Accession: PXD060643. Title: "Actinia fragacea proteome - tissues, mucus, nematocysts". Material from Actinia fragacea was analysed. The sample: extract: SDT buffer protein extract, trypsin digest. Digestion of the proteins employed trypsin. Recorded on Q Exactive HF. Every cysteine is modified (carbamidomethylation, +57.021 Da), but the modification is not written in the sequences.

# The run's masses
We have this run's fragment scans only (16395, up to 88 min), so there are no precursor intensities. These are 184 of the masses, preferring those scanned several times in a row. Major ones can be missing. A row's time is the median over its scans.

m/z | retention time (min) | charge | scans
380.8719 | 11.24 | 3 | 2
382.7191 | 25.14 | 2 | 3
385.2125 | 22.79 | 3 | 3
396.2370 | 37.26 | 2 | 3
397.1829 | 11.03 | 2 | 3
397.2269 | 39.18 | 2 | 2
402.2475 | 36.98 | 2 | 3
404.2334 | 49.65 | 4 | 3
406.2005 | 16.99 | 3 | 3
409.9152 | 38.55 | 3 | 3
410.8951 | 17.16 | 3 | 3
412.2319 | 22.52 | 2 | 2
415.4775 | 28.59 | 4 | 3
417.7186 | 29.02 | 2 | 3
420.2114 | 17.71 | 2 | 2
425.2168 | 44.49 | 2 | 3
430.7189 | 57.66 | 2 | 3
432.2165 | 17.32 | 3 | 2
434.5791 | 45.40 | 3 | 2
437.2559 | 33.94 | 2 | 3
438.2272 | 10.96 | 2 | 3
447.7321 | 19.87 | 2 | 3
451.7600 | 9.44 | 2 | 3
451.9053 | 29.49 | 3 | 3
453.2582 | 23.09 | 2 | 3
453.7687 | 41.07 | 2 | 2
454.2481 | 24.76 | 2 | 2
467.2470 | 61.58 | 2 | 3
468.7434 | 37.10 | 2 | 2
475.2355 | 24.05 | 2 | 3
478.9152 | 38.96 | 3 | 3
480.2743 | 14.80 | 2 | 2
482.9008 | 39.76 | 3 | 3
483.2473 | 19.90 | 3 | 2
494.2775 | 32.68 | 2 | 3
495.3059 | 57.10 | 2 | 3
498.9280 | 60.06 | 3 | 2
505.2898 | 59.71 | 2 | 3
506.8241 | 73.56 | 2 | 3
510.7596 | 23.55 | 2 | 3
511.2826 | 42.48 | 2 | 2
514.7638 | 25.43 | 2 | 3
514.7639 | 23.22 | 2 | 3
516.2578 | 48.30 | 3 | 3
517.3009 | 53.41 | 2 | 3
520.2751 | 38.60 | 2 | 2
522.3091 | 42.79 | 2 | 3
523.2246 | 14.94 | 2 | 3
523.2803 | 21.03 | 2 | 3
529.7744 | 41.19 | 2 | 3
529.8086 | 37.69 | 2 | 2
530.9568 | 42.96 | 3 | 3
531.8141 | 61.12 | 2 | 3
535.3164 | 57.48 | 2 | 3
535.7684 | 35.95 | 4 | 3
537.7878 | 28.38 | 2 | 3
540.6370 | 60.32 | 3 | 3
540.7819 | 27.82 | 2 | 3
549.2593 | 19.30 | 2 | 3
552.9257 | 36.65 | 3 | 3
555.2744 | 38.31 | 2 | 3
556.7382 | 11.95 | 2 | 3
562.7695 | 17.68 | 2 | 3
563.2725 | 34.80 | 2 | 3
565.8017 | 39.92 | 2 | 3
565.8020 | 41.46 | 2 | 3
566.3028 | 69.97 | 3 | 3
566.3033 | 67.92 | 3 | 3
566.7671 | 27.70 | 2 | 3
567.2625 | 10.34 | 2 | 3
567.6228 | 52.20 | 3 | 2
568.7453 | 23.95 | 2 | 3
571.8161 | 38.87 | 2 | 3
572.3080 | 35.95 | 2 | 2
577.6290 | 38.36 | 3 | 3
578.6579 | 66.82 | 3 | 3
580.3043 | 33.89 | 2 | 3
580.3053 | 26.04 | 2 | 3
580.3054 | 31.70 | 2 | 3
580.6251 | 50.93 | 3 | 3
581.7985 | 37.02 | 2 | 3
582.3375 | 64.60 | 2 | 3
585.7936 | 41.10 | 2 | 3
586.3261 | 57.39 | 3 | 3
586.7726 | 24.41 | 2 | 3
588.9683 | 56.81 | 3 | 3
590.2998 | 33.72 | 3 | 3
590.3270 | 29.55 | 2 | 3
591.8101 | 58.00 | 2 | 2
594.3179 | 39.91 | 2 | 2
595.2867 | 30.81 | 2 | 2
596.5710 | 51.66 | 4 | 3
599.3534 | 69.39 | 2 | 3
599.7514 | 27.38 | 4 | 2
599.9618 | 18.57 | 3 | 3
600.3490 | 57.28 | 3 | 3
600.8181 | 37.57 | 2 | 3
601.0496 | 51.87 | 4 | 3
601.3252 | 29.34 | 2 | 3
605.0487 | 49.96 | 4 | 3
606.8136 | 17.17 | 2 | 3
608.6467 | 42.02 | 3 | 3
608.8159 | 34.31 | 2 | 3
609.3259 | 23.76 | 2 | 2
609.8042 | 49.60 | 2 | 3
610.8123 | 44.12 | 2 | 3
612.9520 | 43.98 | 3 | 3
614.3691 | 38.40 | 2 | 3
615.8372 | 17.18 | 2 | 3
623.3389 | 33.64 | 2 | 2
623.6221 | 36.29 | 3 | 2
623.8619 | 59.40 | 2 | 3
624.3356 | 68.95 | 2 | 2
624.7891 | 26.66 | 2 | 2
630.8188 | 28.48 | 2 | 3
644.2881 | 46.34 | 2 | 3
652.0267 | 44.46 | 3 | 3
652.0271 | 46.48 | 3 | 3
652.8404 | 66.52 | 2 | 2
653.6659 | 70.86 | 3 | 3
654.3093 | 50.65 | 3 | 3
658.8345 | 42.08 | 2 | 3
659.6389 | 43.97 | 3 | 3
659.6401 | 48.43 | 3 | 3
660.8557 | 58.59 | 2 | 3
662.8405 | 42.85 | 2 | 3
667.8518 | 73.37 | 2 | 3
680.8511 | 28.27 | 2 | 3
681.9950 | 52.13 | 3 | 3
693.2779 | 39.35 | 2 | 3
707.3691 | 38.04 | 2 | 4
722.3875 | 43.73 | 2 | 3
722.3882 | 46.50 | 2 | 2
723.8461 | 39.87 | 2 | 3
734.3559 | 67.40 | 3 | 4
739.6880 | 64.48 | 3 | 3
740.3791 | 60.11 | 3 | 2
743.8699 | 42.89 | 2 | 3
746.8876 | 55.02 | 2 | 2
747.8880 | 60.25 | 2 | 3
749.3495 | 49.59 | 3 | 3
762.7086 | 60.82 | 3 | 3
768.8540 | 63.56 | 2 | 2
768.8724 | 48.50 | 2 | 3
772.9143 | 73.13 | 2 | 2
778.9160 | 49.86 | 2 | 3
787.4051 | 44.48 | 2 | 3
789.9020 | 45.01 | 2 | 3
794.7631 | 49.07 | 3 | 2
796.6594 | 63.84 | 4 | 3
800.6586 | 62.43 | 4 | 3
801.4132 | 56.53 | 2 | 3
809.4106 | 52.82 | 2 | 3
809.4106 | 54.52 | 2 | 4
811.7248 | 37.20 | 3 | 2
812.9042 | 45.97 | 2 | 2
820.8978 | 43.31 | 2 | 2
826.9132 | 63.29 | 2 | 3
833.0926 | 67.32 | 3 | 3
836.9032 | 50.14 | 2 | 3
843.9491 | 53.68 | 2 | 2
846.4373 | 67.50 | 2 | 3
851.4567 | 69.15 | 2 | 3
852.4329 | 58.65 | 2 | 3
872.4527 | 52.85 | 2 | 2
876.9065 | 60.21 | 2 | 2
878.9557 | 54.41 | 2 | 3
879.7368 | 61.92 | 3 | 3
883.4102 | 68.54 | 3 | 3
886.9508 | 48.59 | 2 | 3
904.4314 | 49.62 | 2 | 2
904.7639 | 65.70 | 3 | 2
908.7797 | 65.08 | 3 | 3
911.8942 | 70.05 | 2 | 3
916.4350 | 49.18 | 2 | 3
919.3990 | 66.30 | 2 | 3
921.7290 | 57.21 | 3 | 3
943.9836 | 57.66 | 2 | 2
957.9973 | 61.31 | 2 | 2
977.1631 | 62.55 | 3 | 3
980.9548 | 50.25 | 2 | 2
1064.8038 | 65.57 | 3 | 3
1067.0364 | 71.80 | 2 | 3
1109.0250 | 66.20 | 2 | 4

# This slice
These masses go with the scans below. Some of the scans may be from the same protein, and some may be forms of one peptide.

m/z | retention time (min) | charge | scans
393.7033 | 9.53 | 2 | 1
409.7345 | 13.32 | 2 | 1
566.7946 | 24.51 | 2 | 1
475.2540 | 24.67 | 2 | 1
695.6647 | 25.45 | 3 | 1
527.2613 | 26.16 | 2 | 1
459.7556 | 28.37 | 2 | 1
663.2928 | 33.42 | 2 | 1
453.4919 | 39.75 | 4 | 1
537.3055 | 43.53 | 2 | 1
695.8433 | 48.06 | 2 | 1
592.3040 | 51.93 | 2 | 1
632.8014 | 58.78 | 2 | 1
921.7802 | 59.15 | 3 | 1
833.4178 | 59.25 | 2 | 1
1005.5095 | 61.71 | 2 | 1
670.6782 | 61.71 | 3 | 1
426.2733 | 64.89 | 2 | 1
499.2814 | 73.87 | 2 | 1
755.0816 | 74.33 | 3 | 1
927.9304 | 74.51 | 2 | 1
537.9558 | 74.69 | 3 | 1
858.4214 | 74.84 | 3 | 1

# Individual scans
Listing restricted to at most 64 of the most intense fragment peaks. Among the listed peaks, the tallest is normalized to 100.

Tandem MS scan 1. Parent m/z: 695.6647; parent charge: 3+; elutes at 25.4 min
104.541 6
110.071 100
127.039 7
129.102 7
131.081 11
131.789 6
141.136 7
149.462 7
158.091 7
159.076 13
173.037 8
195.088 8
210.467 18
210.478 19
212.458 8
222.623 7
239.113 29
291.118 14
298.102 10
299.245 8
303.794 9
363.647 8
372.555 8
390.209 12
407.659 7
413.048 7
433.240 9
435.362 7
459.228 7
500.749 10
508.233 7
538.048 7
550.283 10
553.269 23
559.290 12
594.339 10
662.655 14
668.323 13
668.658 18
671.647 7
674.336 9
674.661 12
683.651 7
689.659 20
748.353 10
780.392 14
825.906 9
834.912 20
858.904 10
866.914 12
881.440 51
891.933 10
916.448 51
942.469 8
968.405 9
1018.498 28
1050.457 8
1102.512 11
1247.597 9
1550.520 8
Marked peaks: 390.209 = y4, 553.269 = y5, 780.392 = y7, 881.440 = y8, 1018.498 = y9, 559.290 = y10++, 866.914 = y15++, 239.113 = b2, 363.647 = b6++, 968.405 = b8, 158.091 = y1-NH3, 500.749 = y9-H2O++, 550.283 = y10-H2O++, 834.912 = y15-CH4SO++, 1050.457 = b9-NH3, 689.659 = prec-H2O+++, 131.081 = GT-CO internal, 159.076 = GT internal, 110.071 = imm H
ID: HTNPEM(ox)LEVHTQVYGTGR - 90%; else HTNP(ox)EMLEVHTQVYGTGR - 10%
Protein: Uncharacterized protein LOC116290232 (LOC116290232, A0A6P8H9G2, Actinia tenebrosa)

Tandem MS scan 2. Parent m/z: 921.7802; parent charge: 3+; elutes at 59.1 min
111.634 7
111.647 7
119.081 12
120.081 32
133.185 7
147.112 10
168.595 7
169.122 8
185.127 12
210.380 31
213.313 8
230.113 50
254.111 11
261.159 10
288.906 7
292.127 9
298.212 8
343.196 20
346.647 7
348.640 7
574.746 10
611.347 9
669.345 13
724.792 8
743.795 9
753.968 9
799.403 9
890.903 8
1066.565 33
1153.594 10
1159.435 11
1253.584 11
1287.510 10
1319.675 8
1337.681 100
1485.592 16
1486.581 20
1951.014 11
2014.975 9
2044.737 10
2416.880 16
Marked peaks: 147.112 = y1, 611.347 = y5, 799.403 = y7, 1066.565 = y10, 1153.594 = y11, 1337.681 = y13, 669.345 = y13++, 230.113 = b2, 343.196 = b3, 1319.675 = y13-H2O, 261.159 = FL internal, 120.081 = imm F
ID: TQLYDENTNSFLPSSPGIGMHVEVK - 90%
Protein: Transmembrane emp24 domain-containing protein 4-like (LOC116287105, A0A6P8HAQ9, Actinia tenebrosa)

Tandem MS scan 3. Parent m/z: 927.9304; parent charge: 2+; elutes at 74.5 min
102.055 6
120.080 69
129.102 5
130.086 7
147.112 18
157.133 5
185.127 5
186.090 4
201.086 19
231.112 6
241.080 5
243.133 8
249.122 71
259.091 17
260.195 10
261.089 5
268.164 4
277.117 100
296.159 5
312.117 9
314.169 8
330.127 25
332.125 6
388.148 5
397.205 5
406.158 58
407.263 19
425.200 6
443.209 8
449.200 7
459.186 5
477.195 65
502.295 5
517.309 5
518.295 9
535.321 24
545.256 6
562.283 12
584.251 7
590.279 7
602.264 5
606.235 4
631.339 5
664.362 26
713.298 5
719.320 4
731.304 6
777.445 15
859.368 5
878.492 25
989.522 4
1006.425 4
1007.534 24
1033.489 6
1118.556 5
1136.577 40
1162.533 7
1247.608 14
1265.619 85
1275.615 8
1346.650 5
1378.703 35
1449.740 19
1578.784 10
Marked peaks: no assignments
ID: no confident match
Part of the spectrum fits: FEEAIEEETLEQFLK [z=2] - 147.112 = y1, 260.195 = y2, 277.117 = b2, 406.158 = b3, 407.263 = y3, 477.195 = b4, 535.321 = y4, 590.279 = b5, 664.362 = y5, 719.320 = b6, 777.445 = y6, 878.492 = y7, 1007.534 = y8, 1136.577 = y9, 1265.619 = y10, 1378.703 = y11, 1449.740 = y12, 1578.784 = y13

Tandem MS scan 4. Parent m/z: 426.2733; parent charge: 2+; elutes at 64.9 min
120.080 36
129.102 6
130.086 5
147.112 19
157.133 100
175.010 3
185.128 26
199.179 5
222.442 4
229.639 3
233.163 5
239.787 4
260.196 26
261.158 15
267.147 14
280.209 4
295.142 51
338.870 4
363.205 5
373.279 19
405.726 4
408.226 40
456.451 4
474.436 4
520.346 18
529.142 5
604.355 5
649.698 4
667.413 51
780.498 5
Marked peaks: 147.112 = y1, 260.196 = y2, 373.279 = y3, 520.346 = y4, 667.413 = y5, 780.498 = y6, 185.128 = b2, 129.102 = y1-H2O, 130.086 = y1-NH3, 157.133 = a2, 233.163 = LF-CO internal, 261.158 = LF internal, 267.147 = FF-CO internal, 295.142 = FF internal, 408.226 = LFF internal, 120.080 = imm F
ID: ALFFLIK - 99%
Protein: Uncharacterized protein LOC116300735 (LOC116300735, A0A6P8IFK0, Actinia tenebrosa)

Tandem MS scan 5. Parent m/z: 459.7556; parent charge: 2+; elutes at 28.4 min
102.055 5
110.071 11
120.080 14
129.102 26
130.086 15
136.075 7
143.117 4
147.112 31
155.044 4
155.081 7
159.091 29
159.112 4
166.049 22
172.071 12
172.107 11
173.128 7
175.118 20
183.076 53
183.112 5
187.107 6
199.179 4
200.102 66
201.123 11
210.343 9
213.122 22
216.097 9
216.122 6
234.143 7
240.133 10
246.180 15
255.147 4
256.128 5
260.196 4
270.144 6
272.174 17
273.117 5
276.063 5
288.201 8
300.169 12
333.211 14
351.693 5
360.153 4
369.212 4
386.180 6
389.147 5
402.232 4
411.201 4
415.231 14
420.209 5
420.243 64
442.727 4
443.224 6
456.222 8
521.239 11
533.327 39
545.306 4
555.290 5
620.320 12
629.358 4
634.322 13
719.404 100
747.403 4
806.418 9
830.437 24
Marked peaks: 147.112 = y1, 246.180 = y2, 333.211 = y3, 420.243 = y4, 533.327 = y5, 719.404 = y6, 200.102 = b2, 386.180 = b3, 129.102 = y1-H2O, 130.086 = y1-NH3, 402.232 = y4-H2O, 351.693 = y6-NH3++, 830.437 = y7-NH3, 415.231 = y7-H2O++, 183.076 = b2-NH3, 172.107 = a2, 159.112 = SV-CO internal, 173.128 = IS-CO internal, 183.112 = IS-H2O internal, 187.107 = SV internal, 201.123 = IS internal, 272.174 = WI-CO internal, 300.169 = WI internal, 159.091 = imm W
ID: AQWISSVK - 99%
Protein: Uncharacterized protein LOC116290232 (LOC116290232, A0A6P8H9G2, Actinia tenebrosa)

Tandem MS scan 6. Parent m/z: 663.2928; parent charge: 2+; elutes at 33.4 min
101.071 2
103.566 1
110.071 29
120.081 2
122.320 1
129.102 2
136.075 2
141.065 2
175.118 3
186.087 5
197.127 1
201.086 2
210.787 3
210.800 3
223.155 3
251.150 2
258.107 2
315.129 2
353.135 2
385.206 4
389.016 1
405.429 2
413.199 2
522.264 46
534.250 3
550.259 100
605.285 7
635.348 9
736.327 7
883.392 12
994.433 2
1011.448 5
Marked peaks: 175.118 = y1, 534.250 = y4, 605.285 = y5, 736.327 = y6, 883.392 = y7, 1011.448 = y8, 186.087 = b3, 315.129 = b4, 994.433 = y8-NH3, 101.071 = imm Q, 120.081 = imm F
ID: GGAEQFMAETER - 99%
Protein: T-complex protein 1 subunit eta (LOC116302200, A0A6P8IK41, Actinia tenebrosa)

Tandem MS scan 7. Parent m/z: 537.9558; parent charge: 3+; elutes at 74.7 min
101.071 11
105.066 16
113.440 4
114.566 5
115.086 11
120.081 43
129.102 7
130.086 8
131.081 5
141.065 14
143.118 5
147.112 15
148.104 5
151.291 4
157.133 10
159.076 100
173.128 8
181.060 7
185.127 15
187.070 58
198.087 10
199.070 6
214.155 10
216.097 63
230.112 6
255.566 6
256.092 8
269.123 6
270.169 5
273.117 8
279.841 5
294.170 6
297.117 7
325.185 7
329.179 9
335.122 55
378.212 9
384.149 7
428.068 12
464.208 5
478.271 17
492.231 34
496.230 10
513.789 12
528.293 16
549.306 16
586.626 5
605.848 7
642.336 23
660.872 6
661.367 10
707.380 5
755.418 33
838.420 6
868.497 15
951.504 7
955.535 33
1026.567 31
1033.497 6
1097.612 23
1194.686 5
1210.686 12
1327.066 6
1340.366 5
Marked peaks: 147.112 = y1, 528.293 = y4, 642.336 = y5, 755.418 = y6, 378.212 = y6++, 868.497 = y7, 955.535 = y8, 478.271 = y8++, 1026.567 = y9, 513.789 = y9++, 1097.612 = y10, 549.306 = y10++, 1210.686 = y11, 605.848 = y11++, 187.070 = b2, 129.102 = y1-H2O, 130.086 = y1-NH3, 660.872 = y12-H2O++, 661.367 = y12-NH3++, 256.092 = b3-H2O, 384.149 = b4-H2O, 159.076 = a2, 157.133 = IA-CO internal, 185.127 = IA internal, 198.087 = SQ-H2O internal, 216.097 = SQ internal, 230.112 = AAS internal, 329.179 = SQI internal, 496.230 = INHM internal, 101.071 = imm Q
ID: DASQIAASIINHMLK - 99%
Protein: Protein SCO1 homolog, mitochondrial-like (LOC116290522, A0A6P8HL88, Actinia tenebrosa)

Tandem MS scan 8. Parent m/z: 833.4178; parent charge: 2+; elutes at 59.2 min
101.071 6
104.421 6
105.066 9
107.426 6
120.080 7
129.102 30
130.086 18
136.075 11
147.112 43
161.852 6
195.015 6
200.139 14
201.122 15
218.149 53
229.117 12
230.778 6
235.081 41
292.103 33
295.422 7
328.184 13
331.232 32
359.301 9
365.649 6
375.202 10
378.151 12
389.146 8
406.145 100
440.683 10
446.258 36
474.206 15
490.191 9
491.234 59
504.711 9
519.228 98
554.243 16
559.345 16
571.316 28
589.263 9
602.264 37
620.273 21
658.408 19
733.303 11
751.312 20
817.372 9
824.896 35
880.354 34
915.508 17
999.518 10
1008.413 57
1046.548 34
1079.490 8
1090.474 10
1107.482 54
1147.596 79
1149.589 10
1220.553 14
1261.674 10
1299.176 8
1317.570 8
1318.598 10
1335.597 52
Marked peaks: 147.112 = y1, 218.149 = y2, 331.232 = y3, 446.258 = y4, 559.345 = y5, 658.408 = y6, 915.508 = y8, 1046.548 = y9, 1147.596 = y10, 235.081 = b2, 292.103 = b3, 406.145 = b4, 519.228 = b5, 620.273 = b6, 751.312 = b7, 880.354 = b8, 440.683 = b8++, 1008.413 = b9, 504.711 = b9++, 1107.482 = b10, 554.243 = b10++, 1335.597 = b12, 129.102 = y1-H2O, 130.086 = y1-NH3, 200.139 = y2-H2O, 201.122 = y2-NH3, 602.264 = b6-H2O, 733.303 = b7-H2O, 1317.570 = b12-H2O, 378.151 = a4, 491.234 = a5, 1079.490 = a10, 824.896 = prec-NH3++, 229.117 = ID internal, 328.184 = VID internal, 389.146 = MEQ internal, 490.191 = TMEQ internal, 101.071 = imm Q
ID: HN(-nh3)GNITMEQVIDIAK - 70%; else none of these - 30%
Protein: Large ribosomal subunit protein uL11 (LOC116308597, A0A6P8J5F6, Actinia tenebrosa), if the peptide is right

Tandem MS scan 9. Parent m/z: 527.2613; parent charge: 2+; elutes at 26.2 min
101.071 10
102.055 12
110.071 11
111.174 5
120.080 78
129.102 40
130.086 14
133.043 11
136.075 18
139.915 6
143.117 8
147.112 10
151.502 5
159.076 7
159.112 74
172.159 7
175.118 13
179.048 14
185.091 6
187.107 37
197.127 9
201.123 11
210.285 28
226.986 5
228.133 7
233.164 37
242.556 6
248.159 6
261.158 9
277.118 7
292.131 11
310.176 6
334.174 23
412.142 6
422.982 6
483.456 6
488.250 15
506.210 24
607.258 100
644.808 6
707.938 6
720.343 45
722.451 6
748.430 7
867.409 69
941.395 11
Marked peaks: 175.118 = y1, 506.210 = y4, 607.258 = y5, 720.343 = y6, 867.409 = y7, 187.107 = b2, 334.174 = b3, 159.112 = a2, 159.076 = TG internal, 233.164 = FI-CO internal, 261.158 = FI internal, 120.080 = imm F, 133.043 = imm C(cam)
ID: SVFITGCNR - 99%
Protein: Uncharacterized protein LOC116288521 (LOC116288521, A0A6P8HF40, Actinia tenebrosa)

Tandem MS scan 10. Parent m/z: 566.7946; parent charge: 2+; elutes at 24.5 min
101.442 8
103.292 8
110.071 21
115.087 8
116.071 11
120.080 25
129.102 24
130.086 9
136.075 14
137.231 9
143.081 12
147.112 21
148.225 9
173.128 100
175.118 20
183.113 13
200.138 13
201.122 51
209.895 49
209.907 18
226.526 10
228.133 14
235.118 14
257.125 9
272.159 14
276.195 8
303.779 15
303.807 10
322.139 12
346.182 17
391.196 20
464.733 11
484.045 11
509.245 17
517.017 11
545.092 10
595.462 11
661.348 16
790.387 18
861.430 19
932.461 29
Marked peaks: 147.112 = y1, 661.348 = y6, 790.387 = y7, 861.430 = y8, 932.461 = y9, 201.122 = b2, 272.159 = b3, 129.102 = y1-H2O, 130.086 = y1-NH3, 183.113 = b2-H2O, 173.128 = a2
ID: SLAAESANELK - 90%
Protein: Uncharacterized protein LOC116288521 (LOC116288521, A0A6P8HF40, Actinia tenebrosa)

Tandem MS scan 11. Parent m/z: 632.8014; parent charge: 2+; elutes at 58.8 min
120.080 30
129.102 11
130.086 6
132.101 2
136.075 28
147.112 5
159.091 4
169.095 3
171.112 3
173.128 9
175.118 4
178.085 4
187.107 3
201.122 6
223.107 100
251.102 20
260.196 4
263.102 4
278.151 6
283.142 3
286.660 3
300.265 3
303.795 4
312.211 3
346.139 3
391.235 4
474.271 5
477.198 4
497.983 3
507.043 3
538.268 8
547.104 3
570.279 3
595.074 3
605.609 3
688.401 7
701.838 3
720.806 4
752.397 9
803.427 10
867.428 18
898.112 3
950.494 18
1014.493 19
Marked peaks: 147.112 = y1, 278.151 = y2, 391.235 = y3, 538.268 = y4, 752.397 = y6, 867.428 = y7, 1014.493 = y8, 251.102 = b2, 129.102 = y1-H2O, 130.086 = y1-NH3, 474.271 = y4-CH4SO, 688.401 = y6-CH4SO, 803.427 = y7-CH4SO, 950.494 = y8-CH4SO, 223.107 = a2, 263.102 = FD internal, 477.198 = DTIM(ox) internal, 120.080 = imm F, 136.075 = imm Y
ID: SYFDTIM(ox)IMK - 99%
Protein: Gelsolin-like protein 1 isoform X1 (LOC116300252, A0A6P8IE70, Actinia tenebrosa)

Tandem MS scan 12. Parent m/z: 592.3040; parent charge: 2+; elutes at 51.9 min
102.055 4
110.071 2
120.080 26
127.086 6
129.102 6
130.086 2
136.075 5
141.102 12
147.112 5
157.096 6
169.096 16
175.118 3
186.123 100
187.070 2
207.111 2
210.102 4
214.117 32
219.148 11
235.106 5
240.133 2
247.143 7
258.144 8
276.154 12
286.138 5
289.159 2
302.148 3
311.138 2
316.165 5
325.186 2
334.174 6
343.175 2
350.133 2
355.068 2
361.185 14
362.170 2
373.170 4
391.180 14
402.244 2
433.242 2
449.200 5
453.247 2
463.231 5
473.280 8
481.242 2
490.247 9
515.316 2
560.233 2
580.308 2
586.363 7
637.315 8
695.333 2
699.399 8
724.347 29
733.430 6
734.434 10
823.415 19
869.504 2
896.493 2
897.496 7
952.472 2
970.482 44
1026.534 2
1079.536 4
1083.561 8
Marked peaks: 147.112 = y1, 276.154 = y2, 391.180 = y3, 490.247 = y4, 637.315 = y5, 724.347 = y6, 823.415 = y7, 970.482 = y8, 214.117 = b2, 361.185 = b3, 129.102 = y1-H2O, 130.086 = y1-NH3, 258.144 = y2-H2O, 373.170 = y3-H2O, 952.472 = y8-H2O, 343.175 = b3-H2O, 186.123 = a2, 207.111 = SF-CO internal, 219.148 = VF-CO internal, 235.106 = SF internal, 247.143 = VF internal, 316.165 = FVS-H2O internal, 334.174 = FVS internal, 362.170 = FVD internal, 433.242 = VFVS internal, 449.200 = SFVD internal, 481.242 = FVSF internal, 102.055 = imm E, 120.080 = imm F
ID: NVFVSFVDEK - 99%
Protein: Uncharacterized protein LOC116303930 (LOC116303930, A0A6P8IR44, Actinia tenebrosa)

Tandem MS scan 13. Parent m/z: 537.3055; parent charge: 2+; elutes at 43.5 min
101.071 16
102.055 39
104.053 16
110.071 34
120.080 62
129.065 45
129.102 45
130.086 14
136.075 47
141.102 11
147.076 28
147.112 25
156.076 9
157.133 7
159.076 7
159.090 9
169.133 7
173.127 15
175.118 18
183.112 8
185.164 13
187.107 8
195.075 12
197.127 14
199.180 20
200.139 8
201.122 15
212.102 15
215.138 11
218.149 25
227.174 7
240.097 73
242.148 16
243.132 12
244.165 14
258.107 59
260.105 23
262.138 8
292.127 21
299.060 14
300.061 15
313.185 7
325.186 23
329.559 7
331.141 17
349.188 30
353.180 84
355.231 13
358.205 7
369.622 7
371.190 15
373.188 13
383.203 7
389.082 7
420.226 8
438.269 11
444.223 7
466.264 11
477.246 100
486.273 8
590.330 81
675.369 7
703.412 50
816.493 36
Marked peaks: 147.112 = y1, 218.149 = y2, 349.188 = y3, 420.226 = y4, 477.246 = y5, 590.330 = y6, 703.412 = y7, 816.493 = y8, 258.107 = b2, 371.190 = b3, 129.102 = y1-H2O, 130.086 = y1-NH3, 200.139 = y2-H2O, 201.122 = y2-NH3, 240.097 = b2-H2O, 353.180 = b3-H2O, 466.264 = b4-H2O, 102.055 = a1, 129.065 = GA internal, 199.180 = LL-CO internal, 227.174 = LL internal, 242.148 = QL internal, 260.105 = GAM internal, 331.141 = GAMA internal, 355.231 = QLL internal, 373.188 = IGAM internal, 101.071 = imm Q, 104.053 = imm M
ID: EQLLIGAMAK - 99%
Protein: T-complex protein 1 subunit eta (LOC116302200, A0A6P8IK41, Actinia tenebrosa)

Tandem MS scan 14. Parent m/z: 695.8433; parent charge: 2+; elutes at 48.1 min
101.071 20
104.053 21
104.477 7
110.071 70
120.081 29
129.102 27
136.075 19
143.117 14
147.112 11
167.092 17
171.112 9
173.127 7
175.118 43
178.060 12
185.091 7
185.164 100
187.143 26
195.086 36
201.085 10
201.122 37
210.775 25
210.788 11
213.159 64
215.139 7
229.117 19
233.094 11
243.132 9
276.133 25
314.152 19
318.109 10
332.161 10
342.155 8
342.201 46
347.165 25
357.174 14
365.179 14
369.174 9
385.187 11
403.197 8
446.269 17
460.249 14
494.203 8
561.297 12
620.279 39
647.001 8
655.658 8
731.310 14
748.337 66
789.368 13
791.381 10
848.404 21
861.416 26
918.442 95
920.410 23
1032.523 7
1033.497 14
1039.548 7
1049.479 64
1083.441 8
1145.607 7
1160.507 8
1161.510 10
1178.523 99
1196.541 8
Marked peaks: 175.118 = y1, 347.165 = y3, 460.249 = y4, 620.279 = y5, 748.337 = y6, 861.416 = y7, 918.442 = y8, 1049.479 = y9, 1178.523 = y10, 213.159 = b2, 342.201 = b3, 731.310 = y6-NH3, 1160.507 = y10-H2O, 185.164 = a2, 143.117 = GI-CO internal, 171.112 = GI internal, 201.122 = VE-CO internal, 229.117 = VE internal, 318.109 = EMG internal, 101.071 = imm Q, 104.053 = imm M, 1161.510 = y10-H2O M+1
ID: LVEMGIQCLGDR - 99%
Protein: Uncharacterized protein LOC116288165 isoform X2 (LOC116288165, A0A6P8H5N4, Actinia tenebrosa)

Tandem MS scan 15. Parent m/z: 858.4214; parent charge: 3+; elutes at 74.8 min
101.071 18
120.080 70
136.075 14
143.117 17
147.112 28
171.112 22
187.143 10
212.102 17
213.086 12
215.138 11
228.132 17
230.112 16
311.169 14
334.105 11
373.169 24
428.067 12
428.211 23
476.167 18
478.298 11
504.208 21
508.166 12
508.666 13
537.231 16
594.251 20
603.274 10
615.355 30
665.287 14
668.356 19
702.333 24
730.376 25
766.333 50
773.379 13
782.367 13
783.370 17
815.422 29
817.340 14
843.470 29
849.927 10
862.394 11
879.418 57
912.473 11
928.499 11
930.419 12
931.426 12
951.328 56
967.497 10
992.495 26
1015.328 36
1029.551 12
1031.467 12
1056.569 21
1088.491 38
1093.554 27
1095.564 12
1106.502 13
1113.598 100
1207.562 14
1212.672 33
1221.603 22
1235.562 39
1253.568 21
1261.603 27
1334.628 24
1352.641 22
Marked peaks: 147.112 = y1, 537.231 = y4, 665.287 = y5, 766.333 = y6, 879.418 = y7, 992.495 = y8, 1093.554 = y9, 1221.603 = y10, 1106.502 = b10, 1253.568 = b11, 1352.641 = b12, 373.169 = y3-NH3, 702.333 = y6-CH4SO, 815.422 = y7-CH4SO, 862.394 = y7-NH3, 928.499 = y8-CH4SO, 1029.551 = y9-CH4SO, 817.340 = b7-H2O, 930.419 = b8-H2O, 1031.467 = b9-H2O, 1088.491 = b10-H2O, 1235.562 = b11-H2O, 1334.628 = b12-H2O, 782.367 = b14-H2O++, 187.143 = LT-CO internal, 212.102 = QT-H2O internal, 215.138 = LT internal, 228.132 = NI internal, 230.112 = QT internal, 101.071 = imm Q, 120.080 = imm F, 931.426 = b8-H2O M+1
ID: EPENIHDLTGFVQTLLTQM(ox)QDK - 90%
Protein: Heat shock factor-binding protein 1 (LOC116299072, A0A6P8ICN9, Actinia tenebrosa)

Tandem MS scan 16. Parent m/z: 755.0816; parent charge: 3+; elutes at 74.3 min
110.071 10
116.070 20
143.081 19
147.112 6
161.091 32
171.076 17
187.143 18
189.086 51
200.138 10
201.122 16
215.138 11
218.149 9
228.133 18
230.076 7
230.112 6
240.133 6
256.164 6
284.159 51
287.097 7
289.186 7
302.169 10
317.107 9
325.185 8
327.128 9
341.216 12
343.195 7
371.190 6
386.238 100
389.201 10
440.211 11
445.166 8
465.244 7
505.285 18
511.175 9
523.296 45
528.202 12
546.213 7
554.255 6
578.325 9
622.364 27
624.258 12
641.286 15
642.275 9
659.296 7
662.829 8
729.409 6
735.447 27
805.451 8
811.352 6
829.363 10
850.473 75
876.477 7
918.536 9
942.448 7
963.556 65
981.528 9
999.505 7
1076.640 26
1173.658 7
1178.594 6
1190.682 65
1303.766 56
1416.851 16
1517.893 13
Marked peaks: 147.112 = y1, 218.149 = y2, 289.186 = y3, 386.238 = y4, 523.296 = y5, 622.364 = y6, 735.447 = y7, 850.473 = y8, 963.556 = y9, 1076.640 = y10, 1190.682 = y11, 1303.766 = y12, 1416.851 = y13, 1517.893 = y14, 981.528 = y19++, 189.086 = b2, 302.169 = b3, 389.201 = b4, 200.138 = y2-H2O, 201.122 = y2-NH3, 1173.658 = y11-NH3, 171.076 = b2-H2O, 284.159 = b3-H2O, 371.190 = b4-H2O, 829.363 = b9-H2O, 942.448 = b10-H2O, 161.091 = a2, 143.081 = AA internal, 187.143 = TI-CO internal, 215.138 = TI internal, 228.133 = IN internal, 230.076 = ND internal, 230.112 = GAT internal, 240.133 = PAA internal, 287.097 = NDG internal, 317.107 = SND internal, 341.216 = IIN internal, 343.195 = GATI internal, 465.244 = DIVH internal, 110.071 = imm H
ID: STISNDGATIINLLDIVHPAAK - 99%
Protein: T-complex protein 1 subunit eta (LOC116302200, A0A6P8IK41, Actinia tenebrosa)

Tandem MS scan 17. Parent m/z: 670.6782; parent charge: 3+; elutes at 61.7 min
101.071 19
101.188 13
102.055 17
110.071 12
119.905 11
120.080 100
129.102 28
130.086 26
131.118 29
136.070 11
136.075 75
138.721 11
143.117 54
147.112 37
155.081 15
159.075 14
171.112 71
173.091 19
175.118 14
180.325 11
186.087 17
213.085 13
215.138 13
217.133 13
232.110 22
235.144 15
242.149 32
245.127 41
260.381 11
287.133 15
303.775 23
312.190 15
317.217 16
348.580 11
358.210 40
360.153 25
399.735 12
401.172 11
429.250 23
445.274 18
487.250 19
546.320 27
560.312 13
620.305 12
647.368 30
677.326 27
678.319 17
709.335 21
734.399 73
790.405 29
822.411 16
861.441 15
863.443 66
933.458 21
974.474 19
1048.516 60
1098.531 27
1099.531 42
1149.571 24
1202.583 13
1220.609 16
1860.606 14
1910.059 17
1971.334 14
Marked peaks: 147.112 = y1, 317.217 = y3, 445.274 = y4, 546.320 = y5, 647.368 = y6, 734.399 = y7, 863.443 = y8, 1048.516 = y10, 1149.571 = y11, 1220.609 = y12, 171.112 = b2, 677.326 = b6, 790.405 = b7, 861.441 = b8, 129.102 = y1-H2O, 130.086 = y1-NH3, 974.474 = y9-NH3, 487.250 = y9-H2O++, 143.117 = a2, 155.081 = AT-H2O internal, 159.075 = TG internal, 173.091 = AT internal, 186.087 = GQ internal, 213.085 = DP internal, 217.133 = PF-CO internal, 245.127 = PF internal, 287.133 = TGQ internal, 358.210 = PFL internal, 360.153 = FDP internal, 429.250 = PFLA internal, 101.071 = imm Q, 102.055 = imm E, 120.080 = imm F
ID: VAFDPFLATGQESTTQGLK - 99%
Protein: Uncharacterized protein LOC116290232 (LOC116290232, A0A6P8H9G2, Actinia tenebrosa)

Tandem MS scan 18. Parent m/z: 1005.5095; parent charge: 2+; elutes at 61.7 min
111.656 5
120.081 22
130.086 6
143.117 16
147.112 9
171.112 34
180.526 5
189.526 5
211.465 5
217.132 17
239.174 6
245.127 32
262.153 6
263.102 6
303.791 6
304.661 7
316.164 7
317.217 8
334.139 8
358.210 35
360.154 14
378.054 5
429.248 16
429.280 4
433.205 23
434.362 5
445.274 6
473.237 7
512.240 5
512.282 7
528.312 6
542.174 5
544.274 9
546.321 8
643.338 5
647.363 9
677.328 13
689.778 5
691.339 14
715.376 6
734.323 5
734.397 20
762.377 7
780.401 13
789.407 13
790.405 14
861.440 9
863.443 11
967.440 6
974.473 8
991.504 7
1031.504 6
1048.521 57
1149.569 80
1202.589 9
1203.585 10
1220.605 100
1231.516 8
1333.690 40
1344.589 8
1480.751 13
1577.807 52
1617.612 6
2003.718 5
Same neutral mass as scan 17, at another charge and at about the same time. The peaks in common include scan 17's y4, y5, y6, y7, y8, y10, y11 and y12.
Marked peaks: 147.112 = y1, 317.217 = y3, 445.274 = y4, 546.321 = y5, 647.363 = y6, 734.397 = y7, 863.443 = y8, 991.504 = y9, 1048.521 = y10, 1149.569 = y11, 1220.605 = y12, 1333.690 = y13, 1480.751 = y14, 1577.807 = y15, 789.407 = y15++, 171.112 = b2, 433.205 = b4, 677.328 = b6, 790.405 = b7, 861.440 = b8, 130.086 = y1-NH3, 528.312 = y5-H2O, 974.473 = y9-NH3, 1031.504 = y10-NH3, 1202.589 = y12-H2O, 1203.585 = y12-NH3, 780.401 = y15-H2O++, 143.117 = a2, 217.132 = PF-CO internal, 245.127 = PF internal, 263.102 = FD internal, 334.139 = AFD internal, 358.210 = PFL internal, 360.154 = FDP internal, 429.248 = PFLA internal, 473.237 = DPFL internal, 120.081 = imm F
ID: VAFDPFLATGQESTTQGLK - 99%
Protein: Uncharacterized protein LOC116290232 (LOC116290232, A0A6P8H9G2, Actinia tenebrosa)

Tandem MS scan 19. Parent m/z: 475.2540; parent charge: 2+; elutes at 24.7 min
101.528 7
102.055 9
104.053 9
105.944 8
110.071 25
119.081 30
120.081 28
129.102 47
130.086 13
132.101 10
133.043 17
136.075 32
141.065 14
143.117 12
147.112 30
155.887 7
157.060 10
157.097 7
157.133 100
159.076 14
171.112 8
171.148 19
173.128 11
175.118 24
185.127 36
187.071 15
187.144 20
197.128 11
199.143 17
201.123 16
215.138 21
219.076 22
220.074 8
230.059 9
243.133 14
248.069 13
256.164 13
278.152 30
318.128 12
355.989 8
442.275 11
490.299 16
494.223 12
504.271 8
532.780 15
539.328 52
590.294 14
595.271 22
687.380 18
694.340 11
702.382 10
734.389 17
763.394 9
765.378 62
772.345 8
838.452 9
Marked peaks: 147.112 = y1, 278.152 = y2, 494.223 = y4, 595.271 = y5, 694.340 = y6, 765.378 = y7, 185.127 = b2, 256.164 = b3, 129.102 = y1-H2O, 130.086 = y1-NH3, 157.133 = a2, 318.128 = TTD internal, 104.053 = imm M
ID: AIAVTTDMK - 99%
Protein: Cytidine deaminase (LOC116304989, A0A6P8IUD9, Actinia tenebrosa)

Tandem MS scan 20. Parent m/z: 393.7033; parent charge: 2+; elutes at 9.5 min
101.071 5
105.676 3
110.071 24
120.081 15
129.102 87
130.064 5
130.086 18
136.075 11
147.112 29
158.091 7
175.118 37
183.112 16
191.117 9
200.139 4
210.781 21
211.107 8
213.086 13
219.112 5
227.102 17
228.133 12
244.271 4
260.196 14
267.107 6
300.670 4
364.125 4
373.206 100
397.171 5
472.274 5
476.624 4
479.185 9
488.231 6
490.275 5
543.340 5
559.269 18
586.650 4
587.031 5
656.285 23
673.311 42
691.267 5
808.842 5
Marked peaks: 147.112 = y1, 373.206 = y3, 488.231 = y4, 559.269 = y5, 673.311 = y6, 228.133 = b2, 129.102 = y1-H2O, 130.086 = y1-NH3, 656.285 = y6-NH3, 211.107 = b2-NH3, 397.171 = b4-NH3, 200.139 = a2, 213.086 = DP internal, 227.102 = PE internal
ID: LNADPEK - 99%
Protein: Uncharacterized protein LOC116300735 (LOC116300735, A0A6P8IFK0, Actinia tenebrosa)

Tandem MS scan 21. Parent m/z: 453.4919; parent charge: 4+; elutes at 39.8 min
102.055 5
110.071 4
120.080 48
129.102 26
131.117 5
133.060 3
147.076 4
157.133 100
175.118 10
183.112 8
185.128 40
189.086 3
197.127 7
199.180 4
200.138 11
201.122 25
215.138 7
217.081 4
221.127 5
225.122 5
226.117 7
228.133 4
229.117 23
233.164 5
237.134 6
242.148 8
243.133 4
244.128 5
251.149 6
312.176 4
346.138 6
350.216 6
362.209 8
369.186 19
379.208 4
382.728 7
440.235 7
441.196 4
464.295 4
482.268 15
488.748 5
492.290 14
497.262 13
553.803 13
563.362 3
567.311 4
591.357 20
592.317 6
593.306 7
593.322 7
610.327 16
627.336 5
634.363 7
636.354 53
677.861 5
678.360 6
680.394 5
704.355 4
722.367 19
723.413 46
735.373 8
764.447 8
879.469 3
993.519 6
Marked peaks: 175.118 = y1, 312.176 = y2, 440.235 = y3, 636.354 = y5, 764.447 = y6, 382.728 = y6++, 879.469 = y7, 993.519 = y8, 497.262 = y8++, 553.803 = y9++, 627.336 = y10++, 677.861 = y11++, 735.373 = y12++, 229.117 = b2, 488.748 = y8-NH3++, 201.122 = a2, 102.055 = imm E, 110.071 = imm H, 120.080 = imm F, 678.360 = y11++ M+1
ID: VELDTFLNDKPVQHR - 99%
Protein: Gelsolin-like protein 1 isoform X1 (LOC116300252, A0A6P8IE70, Actinia tenebrosa)

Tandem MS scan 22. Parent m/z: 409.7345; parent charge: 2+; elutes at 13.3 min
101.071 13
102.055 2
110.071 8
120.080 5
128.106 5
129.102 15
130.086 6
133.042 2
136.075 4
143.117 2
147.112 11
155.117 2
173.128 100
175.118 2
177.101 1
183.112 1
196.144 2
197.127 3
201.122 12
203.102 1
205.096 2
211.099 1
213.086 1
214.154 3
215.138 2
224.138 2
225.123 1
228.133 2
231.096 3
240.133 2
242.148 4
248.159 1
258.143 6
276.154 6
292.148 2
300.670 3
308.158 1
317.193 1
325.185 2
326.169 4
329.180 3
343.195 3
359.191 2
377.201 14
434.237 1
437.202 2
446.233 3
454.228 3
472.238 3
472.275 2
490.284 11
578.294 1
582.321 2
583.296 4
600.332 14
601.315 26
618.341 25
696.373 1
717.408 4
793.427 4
Marked peaks: 147.112 = y1, 276.154 = y2, 377.201 = y3, 490.284 = y4, 618.341 = y5, 717.408 = y6, 201.122 = b2, 329.180 = b3, 129.102 = y1-H2O, 130.086 = y1-NH3, 258.143 = y2-H2O, 359.191 = y3-H2O, 472.275 = y4-H2O, 600.332 = y5-H2O, 601.315 = y5-NH3, 300.670 = y5-H2O++, 183.112 = b2-H2O, 173.128 = a2, 197.127 = LT-H2O internal, 203.102 = TE-CO internal, 213.086 = TE-H2O internal, 214.154 = QL-CO internal, 215.138 = LT internal, 228.133 = VQ internal, 231.096 = TE internal, 242.148 = QL internal, 325.185 = QLT-H2O internal, 343.195 = QLT internal, 472.238 = QLTE internal, 101.071 = imm Q, 102.055 = imm E
ID: TVQLTEK - 99%
Protein: Gelsolin-like protein 1 isoform X1 (LOC116300252, A0A6P8IE70, Actinia tenebrosa)

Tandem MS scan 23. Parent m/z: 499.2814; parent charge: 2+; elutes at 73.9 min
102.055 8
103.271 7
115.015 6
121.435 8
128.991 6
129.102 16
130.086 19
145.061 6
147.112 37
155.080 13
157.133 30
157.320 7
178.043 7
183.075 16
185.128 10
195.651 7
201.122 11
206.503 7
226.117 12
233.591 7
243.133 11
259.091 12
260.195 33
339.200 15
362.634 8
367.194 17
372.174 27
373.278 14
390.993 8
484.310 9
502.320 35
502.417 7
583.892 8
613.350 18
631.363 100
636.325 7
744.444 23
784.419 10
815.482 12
Marked peaks: 147.112 = y1, 260.195 = y2, 373.278 = y3, 502.320 = y4, 631.363 = y5, 744.444 = y6, 815.482 = y7, 183.075 = b2, 367.194 = b4, 129.102 = y1-H2O, 130.086 = y1-NH3, 484.310 = y4-H2O, 613.350 = y5-H2O, 155.080 = a2, 226.117 = a3, 339.200 = a4, 157.133 = AL-CO internal, 185.128 = AL internal, 243.133 = LE internal, 259.091 = EE internal, 372.174 = LEE internal, 102.055 = imm E
ID: (pyro)-QAALEELLK - 99%
Protein: Oligomycin sensitivity conferral protein (LOC116305289, A0A6P8IVB4, Actinia tenebrosa)

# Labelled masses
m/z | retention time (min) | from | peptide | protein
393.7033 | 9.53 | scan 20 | LNADPEK | Uncharacterized protein LOC116300735 (A0A6P8IFK0)
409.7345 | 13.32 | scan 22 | TVQLTEK | Gelsolin-like protein 1 isoform X1 (A0A6P8IE70)
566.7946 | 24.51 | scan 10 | SLAAESANELK | Uncharacterized protein LOC116288521 (A0A6P8HF40)
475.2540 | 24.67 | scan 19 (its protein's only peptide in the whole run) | AIAVTTDMK | Cytidine deaminase (A0A6P8IUD9) (rests on one peptide)
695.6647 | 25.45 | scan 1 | HTNPEM(ox)LEVHTQVYGTGR (site uncertain) | Uncharacterized protein LOC116290232 (A0A6P8H9G2)
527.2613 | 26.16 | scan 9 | SVFITGCNR | Uncharacterized protein LOC116288521 (A0A6P8HF40)
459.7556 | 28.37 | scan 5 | AQWISSVK | Uncharacterized protein LOC116290232 (A0A6P8H9G2)
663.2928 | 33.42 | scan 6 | GGAEQFMAETER | T-complex protein 1 subunit eta (A0A6P8IK41)
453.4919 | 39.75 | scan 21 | VELDTFLNDKPVQHR | Gelsolin-like protein 1 isoform X1 (A0A6P8IE70)
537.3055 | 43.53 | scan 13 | EQLLIGAMAK | T-complex protein 1 subunit eta (A0A6P8IK41)
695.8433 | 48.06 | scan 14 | LVEMGIQCLGDR | Uncharacterized protein LOC116288165 isoform X2 (A0A6P8H5N4)
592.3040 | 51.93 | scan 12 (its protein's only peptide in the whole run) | NVFVSFVDEK | Uncharacterized protein LOC116303930 (A0A6P8IR44) (rests on one peptide)
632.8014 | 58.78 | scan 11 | SYFDTIM(ox)IMK | Gelsolin-like protein 1 isoform X1 (A0A6P8IE70)
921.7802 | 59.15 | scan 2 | TQLYDENTNSFLPSSPGIGMHVEVK | Transmembrane emp24 domain-containing protein 4-like (A0A6P8HAQ9)
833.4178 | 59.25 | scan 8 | HN(-nh3)GNITMEQVIDIAK (uncertain) | Large ribosomal subunit protein uL11 (A0A6P8J5F6), if the peptide is right
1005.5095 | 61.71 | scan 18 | VAFDPFLATGQESTTQGLK | Uncharacterized protein LOC116290232 (A0A6P8H9G2)
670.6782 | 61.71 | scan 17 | VAFDPFLATGQESTTQGLK | Uncharacterized protein LOC116290232 (A0A6P8H9G2)
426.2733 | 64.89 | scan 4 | ALFFLIK | Uncharacterized protein LOC116300735 (A0A6P8IFK0)
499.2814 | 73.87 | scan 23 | (pyro)-QAALEELLK | Oligomycin sensitivity conferral protein (A0A6P8IVB4)
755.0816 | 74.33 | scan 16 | STISNDGATIINLLDIVHPAAK | T-complex protein 1 subunit eta (A0A6P8IK41)
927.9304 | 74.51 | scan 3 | not assigned | -
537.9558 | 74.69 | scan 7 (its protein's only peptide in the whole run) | DASQIAASIINHMLK | Protein SCO1 homolog, mitochondrial-like (A0A6P8HL88) (rests on one peptide)
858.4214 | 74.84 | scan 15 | EPENIHDLTGFVQTLLTQM(ox)QDK | Heat shock factor-binding protein 1 (A0A6P8ICN9)

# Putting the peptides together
- Scans 1, 5, 17 and 18: 3 peptides of Uncharacterized protein LOC116290232 (LOC116290232, A0A6P8H9G2, Actinia tenebrosa). These scans cover residues 16-23, 118-136 and 159-176 of its 236 residues.
- Scans 4 and 20: 2 peptides of Uncharacterized protein LOC116300735 (LOC116300735, A0A6P8IFK0, Actinia tenebrosa). These scans cover residues 33-39 and 203-209 of its 284 residues.
- Scans 6, 13 and 16: 3 peptides of T-complex protein 1 subunit eta (LOC116302200, A0A6P8IK41, Actinia tenebrosa). These scans cover residues 55-76, 375-386 and 430-439 of its 546 residues.
- Scans 9 and 10: 2 peptides of Uncharacterized protein LOC116288521 (LOC116288521, A0A6P8HF40, Actinia tenebrosa). These scans cover residues 8-16 and 42-52 of its 256 residues.
- Scans 11, 21 and 22: 3 peptides of Gelsolin-like protein 1 isoform X1 (LOC116300252, A0A6P8IE70, Actinia tenebrosa). These scans cover residues 115-129, 141-150 and 178-184 of its 369 residues.